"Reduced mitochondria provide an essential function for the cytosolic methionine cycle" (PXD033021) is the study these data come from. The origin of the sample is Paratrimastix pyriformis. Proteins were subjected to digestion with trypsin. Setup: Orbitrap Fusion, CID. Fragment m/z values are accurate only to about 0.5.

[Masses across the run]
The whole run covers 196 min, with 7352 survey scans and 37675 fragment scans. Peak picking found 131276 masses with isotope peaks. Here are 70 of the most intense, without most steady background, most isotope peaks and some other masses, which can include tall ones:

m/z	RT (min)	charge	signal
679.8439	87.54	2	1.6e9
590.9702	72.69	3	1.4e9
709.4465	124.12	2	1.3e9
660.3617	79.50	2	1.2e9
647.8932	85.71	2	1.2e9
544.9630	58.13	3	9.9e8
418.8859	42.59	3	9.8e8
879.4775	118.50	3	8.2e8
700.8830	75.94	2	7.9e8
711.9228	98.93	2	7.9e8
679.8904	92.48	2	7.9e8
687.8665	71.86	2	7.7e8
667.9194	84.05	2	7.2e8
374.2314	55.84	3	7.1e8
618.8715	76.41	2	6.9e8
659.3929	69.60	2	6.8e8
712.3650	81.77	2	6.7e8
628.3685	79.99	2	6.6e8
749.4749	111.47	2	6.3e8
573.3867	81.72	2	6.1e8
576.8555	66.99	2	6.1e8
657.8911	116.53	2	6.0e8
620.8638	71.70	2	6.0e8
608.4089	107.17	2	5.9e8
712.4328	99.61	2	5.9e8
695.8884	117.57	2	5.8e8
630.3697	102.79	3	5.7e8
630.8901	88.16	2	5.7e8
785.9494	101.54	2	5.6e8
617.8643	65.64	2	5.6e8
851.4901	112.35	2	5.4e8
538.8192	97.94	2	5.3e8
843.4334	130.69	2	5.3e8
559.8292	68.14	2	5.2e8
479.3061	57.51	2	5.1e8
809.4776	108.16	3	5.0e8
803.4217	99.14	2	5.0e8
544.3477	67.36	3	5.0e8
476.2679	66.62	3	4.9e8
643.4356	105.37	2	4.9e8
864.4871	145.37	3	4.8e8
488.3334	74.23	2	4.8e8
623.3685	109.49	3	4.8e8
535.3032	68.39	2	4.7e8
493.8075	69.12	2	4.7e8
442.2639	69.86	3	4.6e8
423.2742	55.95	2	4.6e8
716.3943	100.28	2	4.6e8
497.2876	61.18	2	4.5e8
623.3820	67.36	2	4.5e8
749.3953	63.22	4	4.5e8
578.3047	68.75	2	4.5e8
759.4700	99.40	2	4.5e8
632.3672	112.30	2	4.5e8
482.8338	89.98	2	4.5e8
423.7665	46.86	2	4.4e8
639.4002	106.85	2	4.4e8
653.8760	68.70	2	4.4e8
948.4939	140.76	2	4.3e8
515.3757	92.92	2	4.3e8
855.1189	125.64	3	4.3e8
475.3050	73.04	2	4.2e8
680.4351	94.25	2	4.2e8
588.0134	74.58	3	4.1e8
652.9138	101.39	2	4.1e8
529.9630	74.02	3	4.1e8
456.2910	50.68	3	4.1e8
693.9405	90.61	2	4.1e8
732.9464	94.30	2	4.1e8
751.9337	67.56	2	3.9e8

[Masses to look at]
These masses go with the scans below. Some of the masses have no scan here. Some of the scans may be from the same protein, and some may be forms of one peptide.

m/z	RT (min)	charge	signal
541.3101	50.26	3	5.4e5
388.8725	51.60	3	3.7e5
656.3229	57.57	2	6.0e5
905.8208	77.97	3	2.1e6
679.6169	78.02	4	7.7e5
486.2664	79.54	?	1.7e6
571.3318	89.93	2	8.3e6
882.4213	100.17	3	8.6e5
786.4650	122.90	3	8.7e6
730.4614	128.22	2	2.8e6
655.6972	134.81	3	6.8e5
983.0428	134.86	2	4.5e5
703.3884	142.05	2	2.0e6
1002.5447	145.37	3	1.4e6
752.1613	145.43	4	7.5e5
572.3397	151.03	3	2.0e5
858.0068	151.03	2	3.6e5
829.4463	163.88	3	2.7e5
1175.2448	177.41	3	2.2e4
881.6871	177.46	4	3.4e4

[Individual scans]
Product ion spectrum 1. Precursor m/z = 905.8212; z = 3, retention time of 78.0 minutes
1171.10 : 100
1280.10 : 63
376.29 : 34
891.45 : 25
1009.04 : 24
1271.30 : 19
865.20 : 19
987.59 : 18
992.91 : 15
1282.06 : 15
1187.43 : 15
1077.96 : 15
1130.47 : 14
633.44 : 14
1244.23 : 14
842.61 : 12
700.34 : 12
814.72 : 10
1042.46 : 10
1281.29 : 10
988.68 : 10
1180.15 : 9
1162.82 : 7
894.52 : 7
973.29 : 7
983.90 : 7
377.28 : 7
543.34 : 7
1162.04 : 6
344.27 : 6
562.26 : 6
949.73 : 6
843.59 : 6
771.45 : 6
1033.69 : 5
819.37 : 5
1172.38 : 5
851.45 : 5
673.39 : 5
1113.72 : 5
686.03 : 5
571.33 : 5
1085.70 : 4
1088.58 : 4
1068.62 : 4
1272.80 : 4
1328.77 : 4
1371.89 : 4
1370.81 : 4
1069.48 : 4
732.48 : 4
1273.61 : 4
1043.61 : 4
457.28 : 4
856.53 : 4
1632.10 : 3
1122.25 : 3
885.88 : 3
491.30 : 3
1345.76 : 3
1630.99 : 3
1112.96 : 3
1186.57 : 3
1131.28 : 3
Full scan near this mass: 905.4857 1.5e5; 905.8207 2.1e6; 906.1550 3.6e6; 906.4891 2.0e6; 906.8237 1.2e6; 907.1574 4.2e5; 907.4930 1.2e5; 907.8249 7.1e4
Hits:
1. [TMT6plex]-NLNEAASRPYPGQTPASVAADK[TMT6plex] (99%)
Labelled peaks: {"344.27": "b1", "376.29": "y1", "377.28": "y1 M+1", "457.28": "b2", "491.30": "y2", "562.26": "y3", "571.33": "b3", "633.44": "y4", "686.03": "y12++", "700.34": "b4", "732.48": "y5", "771.45": "b5", "814.72": "b13++", "819.37": "y6", "842.61": "b6", "843.59": "b6 M+1", "865.20": "b14++", "973.29": "y17++", "987.59": "y8", "988.68": "y8 M+1", "992.91": "b17++", "1042.46": "b18++", "1077.96": "b19++", "1085.70": "b8", "1088.58": "y9", "1130.47": "y20++", "1186.57": "y21++", "1328.77": "b10-NH3", "1345.76": "b10", "1370.81": "y12", "1371.89": "y12 M+1", "1630.99": "y14", "1632.10": "y14 M+1"}

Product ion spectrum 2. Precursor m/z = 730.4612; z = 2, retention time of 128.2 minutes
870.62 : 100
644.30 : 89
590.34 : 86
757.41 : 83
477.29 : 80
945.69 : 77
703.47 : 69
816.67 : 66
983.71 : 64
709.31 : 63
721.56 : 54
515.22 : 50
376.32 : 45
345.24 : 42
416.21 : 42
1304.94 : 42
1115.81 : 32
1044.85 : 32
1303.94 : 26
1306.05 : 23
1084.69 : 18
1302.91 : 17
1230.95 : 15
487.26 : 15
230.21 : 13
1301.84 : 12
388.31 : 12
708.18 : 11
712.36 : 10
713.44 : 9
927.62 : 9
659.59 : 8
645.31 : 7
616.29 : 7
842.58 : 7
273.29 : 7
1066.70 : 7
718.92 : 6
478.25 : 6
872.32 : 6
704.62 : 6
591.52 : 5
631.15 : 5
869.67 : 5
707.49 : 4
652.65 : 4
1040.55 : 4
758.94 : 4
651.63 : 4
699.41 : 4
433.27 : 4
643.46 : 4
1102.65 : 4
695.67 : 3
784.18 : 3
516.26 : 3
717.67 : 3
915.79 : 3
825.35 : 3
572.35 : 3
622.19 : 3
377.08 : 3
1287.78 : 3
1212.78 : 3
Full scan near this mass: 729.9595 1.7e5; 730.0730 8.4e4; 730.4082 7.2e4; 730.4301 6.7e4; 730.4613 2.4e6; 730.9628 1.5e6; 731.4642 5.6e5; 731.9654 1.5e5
Hits:
1. [TMT6plex]-ADEVLIITK[TMT6plex] (75%)
2. [TMT6plex]-ADVELIITK[TMT6plex] (20%)
Labelled peaks, taking the likeliest candidate: {"273.29": "a1", "376.32": "y1", "388.31": "a2", "416.21": "b2", "477.29": "y2", "478.25": "y2 M+1", "572.35": "y3-H2O", "590.34": "y3", "591.52": "y3 M+1", "616.29": "a4", "644.30": "b4", "645.31": "b4 M+1", "703.47": "y4", "704.62": "y4 M+1", "721.56": "p-H2O++", "757.41": "b5", "816.67": "y5", "842.58": "a6", "870.62": "b6", "915.79": "y6", "983.71": "b7", "1044.85": "y7", "1066.70": "b8-H2O", "1084.69": "b8"}

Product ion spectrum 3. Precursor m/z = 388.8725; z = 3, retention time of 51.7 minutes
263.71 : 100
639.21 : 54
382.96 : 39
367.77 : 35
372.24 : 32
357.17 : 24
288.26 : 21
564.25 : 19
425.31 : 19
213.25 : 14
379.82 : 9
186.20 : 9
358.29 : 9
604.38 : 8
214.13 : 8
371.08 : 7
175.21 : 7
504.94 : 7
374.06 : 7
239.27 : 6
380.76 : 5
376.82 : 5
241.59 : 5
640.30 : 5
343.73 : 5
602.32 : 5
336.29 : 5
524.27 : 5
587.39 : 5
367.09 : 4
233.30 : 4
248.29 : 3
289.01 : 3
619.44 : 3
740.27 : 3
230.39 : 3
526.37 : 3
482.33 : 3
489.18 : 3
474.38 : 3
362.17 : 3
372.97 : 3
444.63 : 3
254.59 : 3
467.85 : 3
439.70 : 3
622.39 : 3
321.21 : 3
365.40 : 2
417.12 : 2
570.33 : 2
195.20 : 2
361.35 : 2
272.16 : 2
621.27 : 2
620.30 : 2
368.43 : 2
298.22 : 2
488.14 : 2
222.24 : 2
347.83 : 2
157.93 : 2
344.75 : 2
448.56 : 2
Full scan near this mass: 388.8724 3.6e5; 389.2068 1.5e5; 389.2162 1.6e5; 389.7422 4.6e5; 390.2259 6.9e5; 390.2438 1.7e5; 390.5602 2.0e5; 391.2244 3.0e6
Hits:
1. [TMT6plex]-YMDTHLR (95%)
Labelled peaks: {"175.21": "y1", "213.25": "y3++", "263.71": "y4++", "288.26": "y2", "382.96": "p-H2O+++", "425.31": "y3", "524.27": "b2", "526.37": "y4", "639.21": "b3", "640.30": "b3 M+1", "740.27": "b4"}

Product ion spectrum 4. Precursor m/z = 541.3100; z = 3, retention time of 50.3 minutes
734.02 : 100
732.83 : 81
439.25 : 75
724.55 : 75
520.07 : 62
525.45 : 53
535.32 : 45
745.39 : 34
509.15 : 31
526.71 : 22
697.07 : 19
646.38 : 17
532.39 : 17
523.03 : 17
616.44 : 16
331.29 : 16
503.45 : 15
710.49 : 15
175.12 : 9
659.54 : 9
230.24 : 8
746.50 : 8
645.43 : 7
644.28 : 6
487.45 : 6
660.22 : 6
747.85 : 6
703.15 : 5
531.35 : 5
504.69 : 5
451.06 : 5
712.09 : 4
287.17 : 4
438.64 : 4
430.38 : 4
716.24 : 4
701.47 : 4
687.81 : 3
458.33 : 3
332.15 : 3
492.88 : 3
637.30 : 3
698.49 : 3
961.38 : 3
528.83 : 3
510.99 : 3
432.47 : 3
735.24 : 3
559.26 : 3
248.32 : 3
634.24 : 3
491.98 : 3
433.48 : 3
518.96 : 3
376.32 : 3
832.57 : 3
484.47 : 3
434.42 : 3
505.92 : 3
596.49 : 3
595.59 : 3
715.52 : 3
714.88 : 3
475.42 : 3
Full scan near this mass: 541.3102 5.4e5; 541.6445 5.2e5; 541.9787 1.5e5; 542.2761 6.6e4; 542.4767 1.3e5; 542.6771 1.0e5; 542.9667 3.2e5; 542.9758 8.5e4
Hits:
1. [TMT6plex]-TTALESEK[TMT6plex]ER (99%)
Labelled peaks: {"175.12": "y1", "331.29": "b1", "439.25": "y5++", "475.42": "a3", "503.45": "b3", "535.32": "p-H2O+++", "616.44": "b4", "646.38": "y9++", "724.55": "b9++", "745.39": "b5", "746.50": "b5 M+1", "832.57": "b6"}

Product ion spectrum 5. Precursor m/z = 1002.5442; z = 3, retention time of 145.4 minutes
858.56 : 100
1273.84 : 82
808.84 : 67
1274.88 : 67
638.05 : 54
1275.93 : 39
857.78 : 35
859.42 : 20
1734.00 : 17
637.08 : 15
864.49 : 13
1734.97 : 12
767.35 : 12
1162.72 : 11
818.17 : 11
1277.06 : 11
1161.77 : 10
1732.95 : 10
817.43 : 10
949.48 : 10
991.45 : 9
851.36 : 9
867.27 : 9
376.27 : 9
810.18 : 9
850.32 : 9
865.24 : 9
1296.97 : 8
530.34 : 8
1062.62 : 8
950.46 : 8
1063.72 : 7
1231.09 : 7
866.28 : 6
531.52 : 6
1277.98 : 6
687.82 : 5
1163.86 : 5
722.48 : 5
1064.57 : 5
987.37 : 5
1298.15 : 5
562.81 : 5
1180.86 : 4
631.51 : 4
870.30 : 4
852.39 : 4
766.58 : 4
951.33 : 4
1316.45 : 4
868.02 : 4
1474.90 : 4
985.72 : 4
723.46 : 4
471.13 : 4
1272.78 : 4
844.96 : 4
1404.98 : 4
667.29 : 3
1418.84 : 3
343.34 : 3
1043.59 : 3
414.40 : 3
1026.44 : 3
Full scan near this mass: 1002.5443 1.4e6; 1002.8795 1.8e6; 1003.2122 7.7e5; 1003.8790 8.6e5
Hits:
1. [TMT6plex]-LAGYDTVIVDQQTVPGGLVQC[Carbamidomethyl]WK[TMT6plex] (99%)
Labelled peaks: {"343.34": "b1", "376.27": "y1", "414.40": "b2", "722.48": "y3", "767.35": "b12++", "817.43": "b13++", "850.32": "y4 or b6", "857.78": "b14-H2O++", "865.24": "y13++", "867.27": "b14++", "949.48": "y5 or b7", "1161.77": "b9", "1273.84": "y9", "1274.88": "y9 M+1", "1296.97": "y21++", "1732.95": "b14"}

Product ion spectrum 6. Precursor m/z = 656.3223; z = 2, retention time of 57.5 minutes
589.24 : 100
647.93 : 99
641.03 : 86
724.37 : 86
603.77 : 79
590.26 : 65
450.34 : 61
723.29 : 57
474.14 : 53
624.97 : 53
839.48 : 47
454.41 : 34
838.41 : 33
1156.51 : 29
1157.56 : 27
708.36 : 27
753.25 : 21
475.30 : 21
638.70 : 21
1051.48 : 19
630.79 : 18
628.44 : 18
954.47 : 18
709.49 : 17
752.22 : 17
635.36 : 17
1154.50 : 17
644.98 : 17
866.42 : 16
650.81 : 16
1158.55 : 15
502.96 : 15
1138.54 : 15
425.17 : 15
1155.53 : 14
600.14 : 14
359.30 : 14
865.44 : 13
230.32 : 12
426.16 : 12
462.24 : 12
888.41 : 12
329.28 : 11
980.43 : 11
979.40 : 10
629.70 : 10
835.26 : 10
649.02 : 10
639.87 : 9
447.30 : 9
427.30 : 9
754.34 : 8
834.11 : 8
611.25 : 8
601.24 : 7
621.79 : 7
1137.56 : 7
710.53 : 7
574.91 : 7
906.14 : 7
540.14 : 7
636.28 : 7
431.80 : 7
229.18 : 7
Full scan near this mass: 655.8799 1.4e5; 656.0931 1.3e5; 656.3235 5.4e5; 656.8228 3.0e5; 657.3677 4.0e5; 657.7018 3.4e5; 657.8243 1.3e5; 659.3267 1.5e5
Hits:
1. [TMT6plex]-EDDYINASR (99%)
Labelled peaks: {"447.30": "y4", "474.14": "b2", "475.30": "b2 M+1", "589.24": "b3", "723.29": "y6", "752.22": "b4", "838.41": "y7", "865.44": "b5", "979.40": "b6", "1137.56": "b8"}

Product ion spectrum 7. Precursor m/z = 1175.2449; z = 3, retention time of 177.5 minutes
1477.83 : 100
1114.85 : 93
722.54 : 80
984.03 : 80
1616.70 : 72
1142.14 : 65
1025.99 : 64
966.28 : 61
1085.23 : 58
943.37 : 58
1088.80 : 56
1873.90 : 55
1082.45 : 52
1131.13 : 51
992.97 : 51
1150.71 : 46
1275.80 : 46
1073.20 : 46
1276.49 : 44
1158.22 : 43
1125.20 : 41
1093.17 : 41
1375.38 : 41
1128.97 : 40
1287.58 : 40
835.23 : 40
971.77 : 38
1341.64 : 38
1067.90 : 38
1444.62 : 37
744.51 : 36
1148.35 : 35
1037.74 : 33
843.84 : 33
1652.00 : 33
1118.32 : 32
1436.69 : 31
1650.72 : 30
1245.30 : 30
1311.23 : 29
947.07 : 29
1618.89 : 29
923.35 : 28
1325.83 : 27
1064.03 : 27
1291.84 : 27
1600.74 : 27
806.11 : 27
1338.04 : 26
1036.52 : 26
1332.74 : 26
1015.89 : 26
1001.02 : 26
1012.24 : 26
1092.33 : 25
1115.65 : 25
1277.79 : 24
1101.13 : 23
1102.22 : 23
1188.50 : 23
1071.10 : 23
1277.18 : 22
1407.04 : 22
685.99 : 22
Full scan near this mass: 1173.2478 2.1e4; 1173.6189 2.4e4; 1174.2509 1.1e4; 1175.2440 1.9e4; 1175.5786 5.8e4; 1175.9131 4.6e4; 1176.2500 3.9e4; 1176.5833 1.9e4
Hits:
1. [TMT6plex]-LLDGTDVC[Carbamidomethyl]GDYLVWAGDGHTLLFDMLNQR (90%)
Labelled peaks: {"923.35": "y7", "943.37": "b7", "966.28": "y25+++", "1036.52": "y8", "1125.20": "y19++", "1188.50": "b20++", "1444.62": "y12", "1616.70": "y14", "1650.72": "b13", "1873.90": "y16"}

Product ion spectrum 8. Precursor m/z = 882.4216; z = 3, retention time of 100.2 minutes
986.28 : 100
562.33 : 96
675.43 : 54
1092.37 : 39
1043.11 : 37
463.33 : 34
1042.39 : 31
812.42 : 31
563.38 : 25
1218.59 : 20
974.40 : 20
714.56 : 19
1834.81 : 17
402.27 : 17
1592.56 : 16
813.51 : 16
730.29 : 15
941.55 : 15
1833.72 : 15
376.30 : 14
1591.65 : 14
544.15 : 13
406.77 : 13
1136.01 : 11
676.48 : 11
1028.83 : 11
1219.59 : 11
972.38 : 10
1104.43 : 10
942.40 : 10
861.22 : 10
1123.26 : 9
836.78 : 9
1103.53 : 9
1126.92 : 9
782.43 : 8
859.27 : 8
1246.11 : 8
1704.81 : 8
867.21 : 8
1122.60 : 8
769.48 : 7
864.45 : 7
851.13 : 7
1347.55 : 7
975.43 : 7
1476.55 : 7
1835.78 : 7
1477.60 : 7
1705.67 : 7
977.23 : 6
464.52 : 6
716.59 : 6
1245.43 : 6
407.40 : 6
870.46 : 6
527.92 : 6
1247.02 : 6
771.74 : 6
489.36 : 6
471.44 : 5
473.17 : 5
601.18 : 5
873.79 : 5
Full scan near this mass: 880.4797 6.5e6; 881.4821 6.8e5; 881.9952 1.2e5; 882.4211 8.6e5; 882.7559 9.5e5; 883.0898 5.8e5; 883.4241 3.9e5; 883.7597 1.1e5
Hits:
1. [TMT6plex]-GDAAGEEDEDEEDIEHIVSK[TMT6plex] (99%)
Labelled peaks: {"376.30": "y1", "402.27": "b2", "406.77": "y5++", "463.33": "y2", "464.52": "y2 M+1", "471.44": "y6++", "473.17": "b3", "527.92": "y7++", "544.15": "b4", "562.33": "y3", "563.38": "y3 M+1", "675.43": "y4", "676.48": "y4 M+1", "714.56": "y10++", "730.29": "b6", "771.74": "y11++", "812.42": "y5", "813.51": "y5 M+1", "836.78": "y12++", "859.27": "b7", "941.55": "y6", "942.40": "y6 M+1", "974.40": "b8", "975.43": "b8 M+1", "986.28": "b16++", "1042.39": "b17++", "1092.37": "b18++", "1103.53": "b9", "1122.60": "y18++", "1126.92": "b19-H2O++ or b19-NH3++", "1218.59": "b10", "1219.59": "b10 M+1", "1347.55": "b11", "1476.55": "b12", "1477.60": "b12 M+1", "1591.65": "b13", "1592.56": "b13 M+1", "1704.81": "b14", "1705.67": "b14 M+1", "1833.72": "b15", "1834.81": "b15 M+1"}

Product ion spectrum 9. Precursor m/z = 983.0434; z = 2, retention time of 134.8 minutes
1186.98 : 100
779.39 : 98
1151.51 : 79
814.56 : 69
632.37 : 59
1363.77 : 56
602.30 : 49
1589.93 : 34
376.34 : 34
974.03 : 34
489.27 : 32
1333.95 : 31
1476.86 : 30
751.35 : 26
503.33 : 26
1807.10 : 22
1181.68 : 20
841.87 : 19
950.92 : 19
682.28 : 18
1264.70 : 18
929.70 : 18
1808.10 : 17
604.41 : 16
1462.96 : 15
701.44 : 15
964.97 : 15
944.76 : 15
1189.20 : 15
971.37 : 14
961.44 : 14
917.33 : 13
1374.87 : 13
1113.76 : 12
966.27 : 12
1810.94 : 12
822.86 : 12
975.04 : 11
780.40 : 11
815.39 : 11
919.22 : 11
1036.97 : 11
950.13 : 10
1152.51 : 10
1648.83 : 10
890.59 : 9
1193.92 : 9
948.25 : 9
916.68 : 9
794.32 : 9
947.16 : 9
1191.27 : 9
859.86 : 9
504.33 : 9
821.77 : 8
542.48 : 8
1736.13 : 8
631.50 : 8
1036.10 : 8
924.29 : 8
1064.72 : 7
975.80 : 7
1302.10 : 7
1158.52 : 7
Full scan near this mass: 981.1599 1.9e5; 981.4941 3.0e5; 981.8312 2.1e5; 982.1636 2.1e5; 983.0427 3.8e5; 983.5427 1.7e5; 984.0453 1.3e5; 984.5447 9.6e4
Hits:
1. [TMT6plex]-SGEEFPC[Carbamidomethyl]DLVLLK[TMT6plex] (99%)
Labelled peaks: {"376.34": "y1", "489.27": "y2", "503.33": "b3", "504.33": "b3 M+1", "602.30": "y3", "604.41": "a4", "632.37": "b4", "701.44": "y4", "751.35": "a5", "779.39": "b5", "780.40": "b5 M+1", "814.56": "y5", "815.39": "y5 M+1", "929.70": "y6", "974.03": "p-H2O++", "1151.51": "b8", "1152.51": "b8 M+1", "1186.98": "y8", "1264.70": "b9", "1333.95": "y9", "1363.77": "b10", "1462.96": "y10", "1476.86": "b11", "1589.93": "b12", "1648.83": "y12"}

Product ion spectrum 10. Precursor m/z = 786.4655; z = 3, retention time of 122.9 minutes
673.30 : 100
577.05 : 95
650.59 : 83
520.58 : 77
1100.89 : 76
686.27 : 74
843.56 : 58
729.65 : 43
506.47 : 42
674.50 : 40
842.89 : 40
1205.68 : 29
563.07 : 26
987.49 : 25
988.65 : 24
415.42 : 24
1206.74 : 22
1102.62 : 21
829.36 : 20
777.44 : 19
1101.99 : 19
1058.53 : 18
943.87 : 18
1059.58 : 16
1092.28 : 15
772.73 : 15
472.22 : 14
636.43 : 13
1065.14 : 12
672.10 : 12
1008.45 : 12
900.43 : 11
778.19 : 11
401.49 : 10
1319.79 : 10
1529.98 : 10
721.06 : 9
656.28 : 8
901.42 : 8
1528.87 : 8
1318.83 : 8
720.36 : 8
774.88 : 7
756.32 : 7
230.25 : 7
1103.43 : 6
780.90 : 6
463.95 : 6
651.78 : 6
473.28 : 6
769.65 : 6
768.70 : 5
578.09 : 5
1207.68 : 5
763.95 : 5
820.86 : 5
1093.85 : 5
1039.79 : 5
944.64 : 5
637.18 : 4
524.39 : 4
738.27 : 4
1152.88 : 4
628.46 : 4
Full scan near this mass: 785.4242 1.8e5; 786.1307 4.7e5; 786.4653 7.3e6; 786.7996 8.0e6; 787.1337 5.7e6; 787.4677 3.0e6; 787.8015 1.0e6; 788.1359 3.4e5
Hits:
1. [TMT6plex]-LEK[TMT6plex]PIIFASNIPQC[Carbamidomethyl]LR (99%)
Labelled peaks: {"415.42": "b3++", "463.95": "b4++", "472.22": "b2", "473.28": "b2 M+1", "520.58": "b5++", "577.05": "b6++", "650.59": "b7++", "656.28": "y5-NH3", "673.30": "y5", "686.27": "b8++", "720.36": "b9-H2O++", "729.65": "b9++", "777.44": "b10-H2O++", "842.89": "b11++", "900.43": "y7", "901.42": "y7 M+1", "943.87": "y14++", "987.49": "y8", "1008.45": "y15++", "1039.79": "b5", "1058.53": "y9", "1092.28": "b15++", "1152.88": "b6", "1205.68": "y10", "1206.74": "y10 M+1", "1318.83": "y11", "1528.87": "y13"}

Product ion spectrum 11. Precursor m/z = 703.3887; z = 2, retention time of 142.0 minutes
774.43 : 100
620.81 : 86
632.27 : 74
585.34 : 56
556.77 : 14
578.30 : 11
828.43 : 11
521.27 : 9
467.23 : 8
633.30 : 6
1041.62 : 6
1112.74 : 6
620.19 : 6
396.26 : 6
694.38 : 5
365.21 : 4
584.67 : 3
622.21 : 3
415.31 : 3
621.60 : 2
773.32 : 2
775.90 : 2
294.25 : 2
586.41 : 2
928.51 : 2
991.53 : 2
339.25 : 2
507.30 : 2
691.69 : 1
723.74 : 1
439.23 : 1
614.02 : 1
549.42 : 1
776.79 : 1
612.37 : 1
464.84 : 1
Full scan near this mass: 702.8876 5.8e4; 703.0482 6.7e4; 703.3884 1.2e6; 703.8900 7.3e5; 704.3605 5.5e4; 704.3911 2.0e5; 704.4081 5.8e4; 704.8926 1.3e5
Hits:
1. [TMT6plex]-NAYPVPGLAGAF (99%)
Labelled peaks: {"294.25": "y3", "365.21": "y4", "415.31": "b2", "578.30": "b3", "632.27": "y7", "633.30": "y7 M+1", "694.38": "p-H2O++", "774.43": "b5", "828.43": "y9", "928.51": "b7", "1041.62": "b8", "1112.74": "b9"}

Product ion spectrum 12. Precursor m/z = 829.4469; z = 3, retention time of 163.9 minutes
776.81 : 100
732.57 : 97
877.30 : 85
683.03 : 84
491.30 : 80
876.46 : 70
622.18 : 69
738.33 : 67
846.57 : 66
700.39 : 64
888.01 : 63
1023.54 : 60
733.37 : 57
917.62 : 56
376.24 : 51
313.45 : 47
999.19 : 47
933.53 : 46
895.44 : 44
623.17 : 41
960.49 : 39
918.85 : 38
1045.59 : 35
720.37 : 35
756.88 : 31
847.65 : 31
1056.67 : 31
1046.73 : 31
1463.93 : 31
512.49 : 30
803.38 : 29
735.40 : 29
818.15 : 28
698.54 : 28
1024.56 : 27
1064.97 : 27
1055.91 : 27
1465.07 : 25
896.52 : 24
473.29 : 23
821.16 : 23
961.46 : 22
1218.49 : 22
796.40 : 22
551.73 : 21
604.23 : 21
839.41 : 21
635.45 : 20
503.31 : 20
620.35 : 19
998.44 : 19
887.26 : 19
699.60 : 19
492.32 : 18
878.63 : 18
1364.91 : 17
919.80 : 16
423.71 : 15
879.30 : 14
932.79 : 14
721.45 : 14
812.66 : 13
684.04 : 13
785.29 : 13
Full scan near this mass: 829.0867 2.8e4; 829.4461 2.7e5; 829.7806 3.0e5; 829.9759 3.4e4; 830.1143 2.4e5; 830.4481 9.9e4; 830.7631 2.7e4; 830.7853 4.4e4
Hits:
1. [TMT6plex]-NYLLLAQGDFVQC[Carbamidomethyl]LMDK[TMT6plex] (99%)
Labelled peaks: {"376.24": "y1", "423.71": "b5++", "473.29": "y2-H2O", "491.30": "y2", "492.32": "y2 M+1", "512.49": "y6++", "551.73": "b8++", "604.23": "y3-H2O", "620.35": "b3", "622.18": "y3", "635.45": "y8++", "683.03": "b10++", "732.57": "b11++", "735.40": "y4", "785.29": "y11++", "796.40": "b12++", "821.16": "y12++", "846.57": "b5", "847.65": "b5 M+1", "876.46": "b13++", "877.30": "y13++", "895.44": "y5", "896.52": "y5 M+1", "917.62": "b6", "932.79": "b14++", "998.44": "b15++", "1023.54": "y6", "1024.56": "y6 M+1", "1045.59": "b7", "1055.91": "b16++", "1463.93": "b11", "1465.07": "b11 M+1"}

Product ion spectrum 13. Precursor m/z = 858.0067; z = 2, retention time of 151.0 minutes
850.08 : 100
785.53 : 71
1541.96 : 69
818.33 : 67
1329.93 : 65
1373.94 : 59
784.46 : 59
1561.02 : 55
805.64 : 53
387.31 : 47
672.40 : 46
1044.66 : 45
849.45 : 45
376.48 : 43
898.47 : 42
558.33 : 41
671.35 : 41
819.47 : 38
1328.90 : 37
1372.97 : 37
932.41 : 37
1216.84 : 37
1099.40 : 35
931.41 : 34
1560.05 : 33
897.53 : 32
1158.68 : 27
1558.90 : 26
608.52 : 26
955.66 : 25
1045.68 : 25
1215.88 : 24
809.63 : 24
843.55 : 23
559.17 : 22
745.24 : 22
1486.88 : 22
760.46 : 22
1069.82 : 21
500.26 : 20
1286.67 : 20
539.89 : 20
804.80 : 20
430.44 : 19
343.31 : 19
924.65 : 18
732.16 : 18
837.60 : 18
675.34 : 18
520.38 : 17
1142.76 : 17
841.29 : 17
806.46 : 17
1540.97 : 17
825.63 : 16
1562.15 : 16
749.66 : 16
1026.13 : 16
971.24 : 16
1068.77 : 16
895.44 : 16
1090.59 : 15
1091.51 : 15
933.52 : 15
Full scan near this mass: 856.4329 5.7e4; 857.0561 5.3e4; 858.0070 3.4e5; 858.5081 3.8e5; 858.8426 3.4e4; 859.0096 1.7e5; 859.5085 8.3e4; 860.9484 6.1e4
Hits:
1. [TMT6plex]-LSQLLIGNFIPDR (99%)
Labelled peaks: {"343.31": "b1", "387.31": "y3", "430.44": "b2", "500.26": "y4", "558.33": "b3", "671.35": "b4", "784.46": "b5", "818.33": "y7", "819.47": "y7 M+1", "897.53": "b6", "931.41": "y8", "1044.66": "y9", "1045.68": "y9 M+1", "1068.77": "b8", "1215.88": "b9", "1328.90": "b10", "1372.97": "y12", "1540.97": "b12"}

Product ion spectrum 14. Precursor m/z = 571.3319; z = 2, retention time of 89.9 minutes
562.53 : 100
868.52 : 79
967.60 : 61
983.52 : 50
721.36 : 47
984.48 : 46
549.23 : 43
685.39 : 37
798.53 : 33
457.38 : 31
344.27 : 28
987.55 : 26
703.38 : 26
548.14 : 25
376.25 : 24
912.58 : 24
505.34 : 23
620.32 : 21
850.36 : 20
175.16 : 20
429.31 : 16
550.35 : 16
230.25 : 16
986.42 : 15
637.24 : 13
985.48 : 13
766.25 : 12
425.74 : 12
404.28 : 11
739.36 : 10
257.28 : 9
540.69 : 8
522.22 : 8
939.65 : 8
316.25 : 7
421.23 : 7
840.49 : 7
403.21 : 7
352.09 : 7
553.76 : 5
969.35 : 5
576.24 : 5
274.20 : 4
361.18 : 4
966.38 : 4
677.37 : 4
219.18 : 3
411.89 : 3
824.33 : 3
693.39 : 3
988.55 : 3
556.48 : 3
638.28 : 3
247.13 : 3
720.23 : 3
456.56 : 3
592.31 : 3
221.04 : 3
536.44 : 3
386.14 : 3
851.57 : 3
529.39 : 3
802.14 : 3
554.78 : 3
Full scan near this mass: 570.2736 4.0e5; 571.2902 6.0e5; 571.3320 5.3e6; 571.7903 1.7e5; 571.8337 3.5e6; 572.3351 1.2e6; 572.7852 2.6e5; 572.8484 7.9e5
Hits:
1. [TMT6plex]-NIYTFVR (99%)
Labelled peaks: {"175.16": "y1", "257.28": "y2-NH3", "274.20": "y2", "316.25": "a1", "344.27": "b1", "403.21": "y3-H2O", "404.28": "y3-NH3", "421.23": "y3", "429.31": "a2", "457.38": "b2", "505.34": "y4-NH3", "562.53": "p-H2O++", "620.32": "b3", "685.39": "y5", "703.38": "b4-H2O", "721.36": "b4", "798.53": "y6", "840.49": "a5", "868.52": "b5", "939.65": "a6", "967.60": "b6"}

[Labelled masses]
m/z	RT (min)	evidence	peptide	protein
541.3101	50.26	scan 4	[TMT6plex]-TTALESEK[TMT6plex]ER	Kinesin-like protein (A0ABQ8UHD6)
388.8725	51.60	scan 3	[TMT6plex]-YMDTHLR	Phytoene dehydrogenase (A0ABQ8UIA1)
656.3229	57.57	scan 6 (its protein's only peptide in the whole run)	[TMT6plex]-EDDYINASR	Tyrosine-protein phosphatase non-receptor type 11 (A0ABQ8UDE4) (rests on one peptide)
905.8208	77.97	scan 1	[TMT6plex]-NLNEAASRPYPGQTPASVAADK[TMT6plex]	Phytoene dehydrogenase (A0ABQ8UIA1)
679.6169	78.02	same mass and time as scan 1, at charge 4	[TMT6plex]-NLNEAASRPYPGQTPASVAADK[TMT6plex]	Phytoene dehydrogenase (A0ABQ8UIA1)
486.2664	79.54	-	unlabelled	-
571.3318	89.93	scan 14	[TMT6plex]-NIYTFVR	Phytoene dehydrogenase (A0ABQ8UIA1)
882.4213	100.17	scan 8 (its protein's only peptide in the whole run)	[TMT6plex]-GDAAGEEDEDEEDIEHIVSK[TMT6plex]	H/ACA ribonucleoprotein complex non-core subunit NAF1 (A0ABQ8USP1) (rests on one peptide)
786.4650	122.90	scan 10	[TMT6plex]-LEK[TMT6plex]PIIFASNIPQC[Carbamidomethyl]LR	Phytoene dehydrogenase (A0ABQ8UIA1)
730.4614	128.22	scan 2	[TMT6plex]-ADEVLIITK[TMT6plex] (uncertain)	Phospholipid-transporting ATPase (A0ABQ8URX3), if the peptide is right
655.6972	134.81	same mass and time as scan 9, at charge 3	[TMT6plex]-SGEEFPC[Carbamidomethyl]DLVLLK[TMT6plex]	Phospholipid-transporting ATPase (A0ABQ8URX3)
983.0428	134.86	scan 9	[TMT6plex]-SGEEFPC[Carbamidomethyl]DLVLLK[TMT6plex]	Phospholipid-transporting ATPase (A0ABQ8URX3)
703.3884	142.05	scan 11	[TMT6plex]-NAYPVPGLAGAF	Phytoene dehydrogenase (A0ABQ8UIA1)
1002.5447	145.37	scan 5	[TMT6plex]-LAGYDTVIVDQQTVPGGLVQC[Carbamidomethyl]WK[TMT6plex]	Phytoene dehydrogenase (A0ABQ8UIA1)
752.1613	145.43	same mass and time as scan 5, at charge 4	[TMT6plex]-LAGYDTVIVDQQTVPGGLVQC[Carbamidomethyl]WK[TMT6plex]	Phytoene dehydrogenase (A0ABQ8UIA1)
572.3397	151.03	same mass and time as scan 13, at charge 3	[TMT6plex]-LSQLLIGNFIPDR	Kinesin-like protein (A0ABQ8UHD6)
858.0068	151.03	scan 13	[TMT6plex]-LSQLLIGNFIPDR	Kinesin-like protein (A0ABQ8UHD6)
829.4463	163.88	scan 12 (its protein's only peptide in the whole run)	[TMT6plex]-NYLLLAQGDFVQC[Carbamidomethyl]LMDK[TMT6plex]	Gamma-tubulin complex component 3 (A0ABQ8U6Q9) (rests on one peptide)
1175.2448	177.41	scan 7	[TMT6plex]-LLDGTDVC[Carbamidomethyl]GDYLVWAGDGHTLLFDMLNQR	Phytoene dehydrogenase (A0ABQ8UIA1)
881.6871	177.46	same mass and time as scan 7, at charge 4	[TMT6plex]-LLDGTDVC[Carbamidomethyl]GDYLVWAGDGHTLLFDMLNQR	Phytoene dehydrogenase (A0ABQ8UIA1)

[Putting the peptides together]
- Scans 1, 3, 5, 7, 10, 11 and 14: 7 peptides of Phytoene dehydrogenase (PAPYR_5236, A0ABQ8UIA1). These scans cover residues 23-45, 109-146, 186-192, 315-350 and 595-606 of its 662 residues.
- Scans 4 and 13: 2 peptides of Kinesin-like protein (PAPYR_5627, A0ABQ8UHD6). These scans cover residues 436-445 and 666-678 of its 864 residues.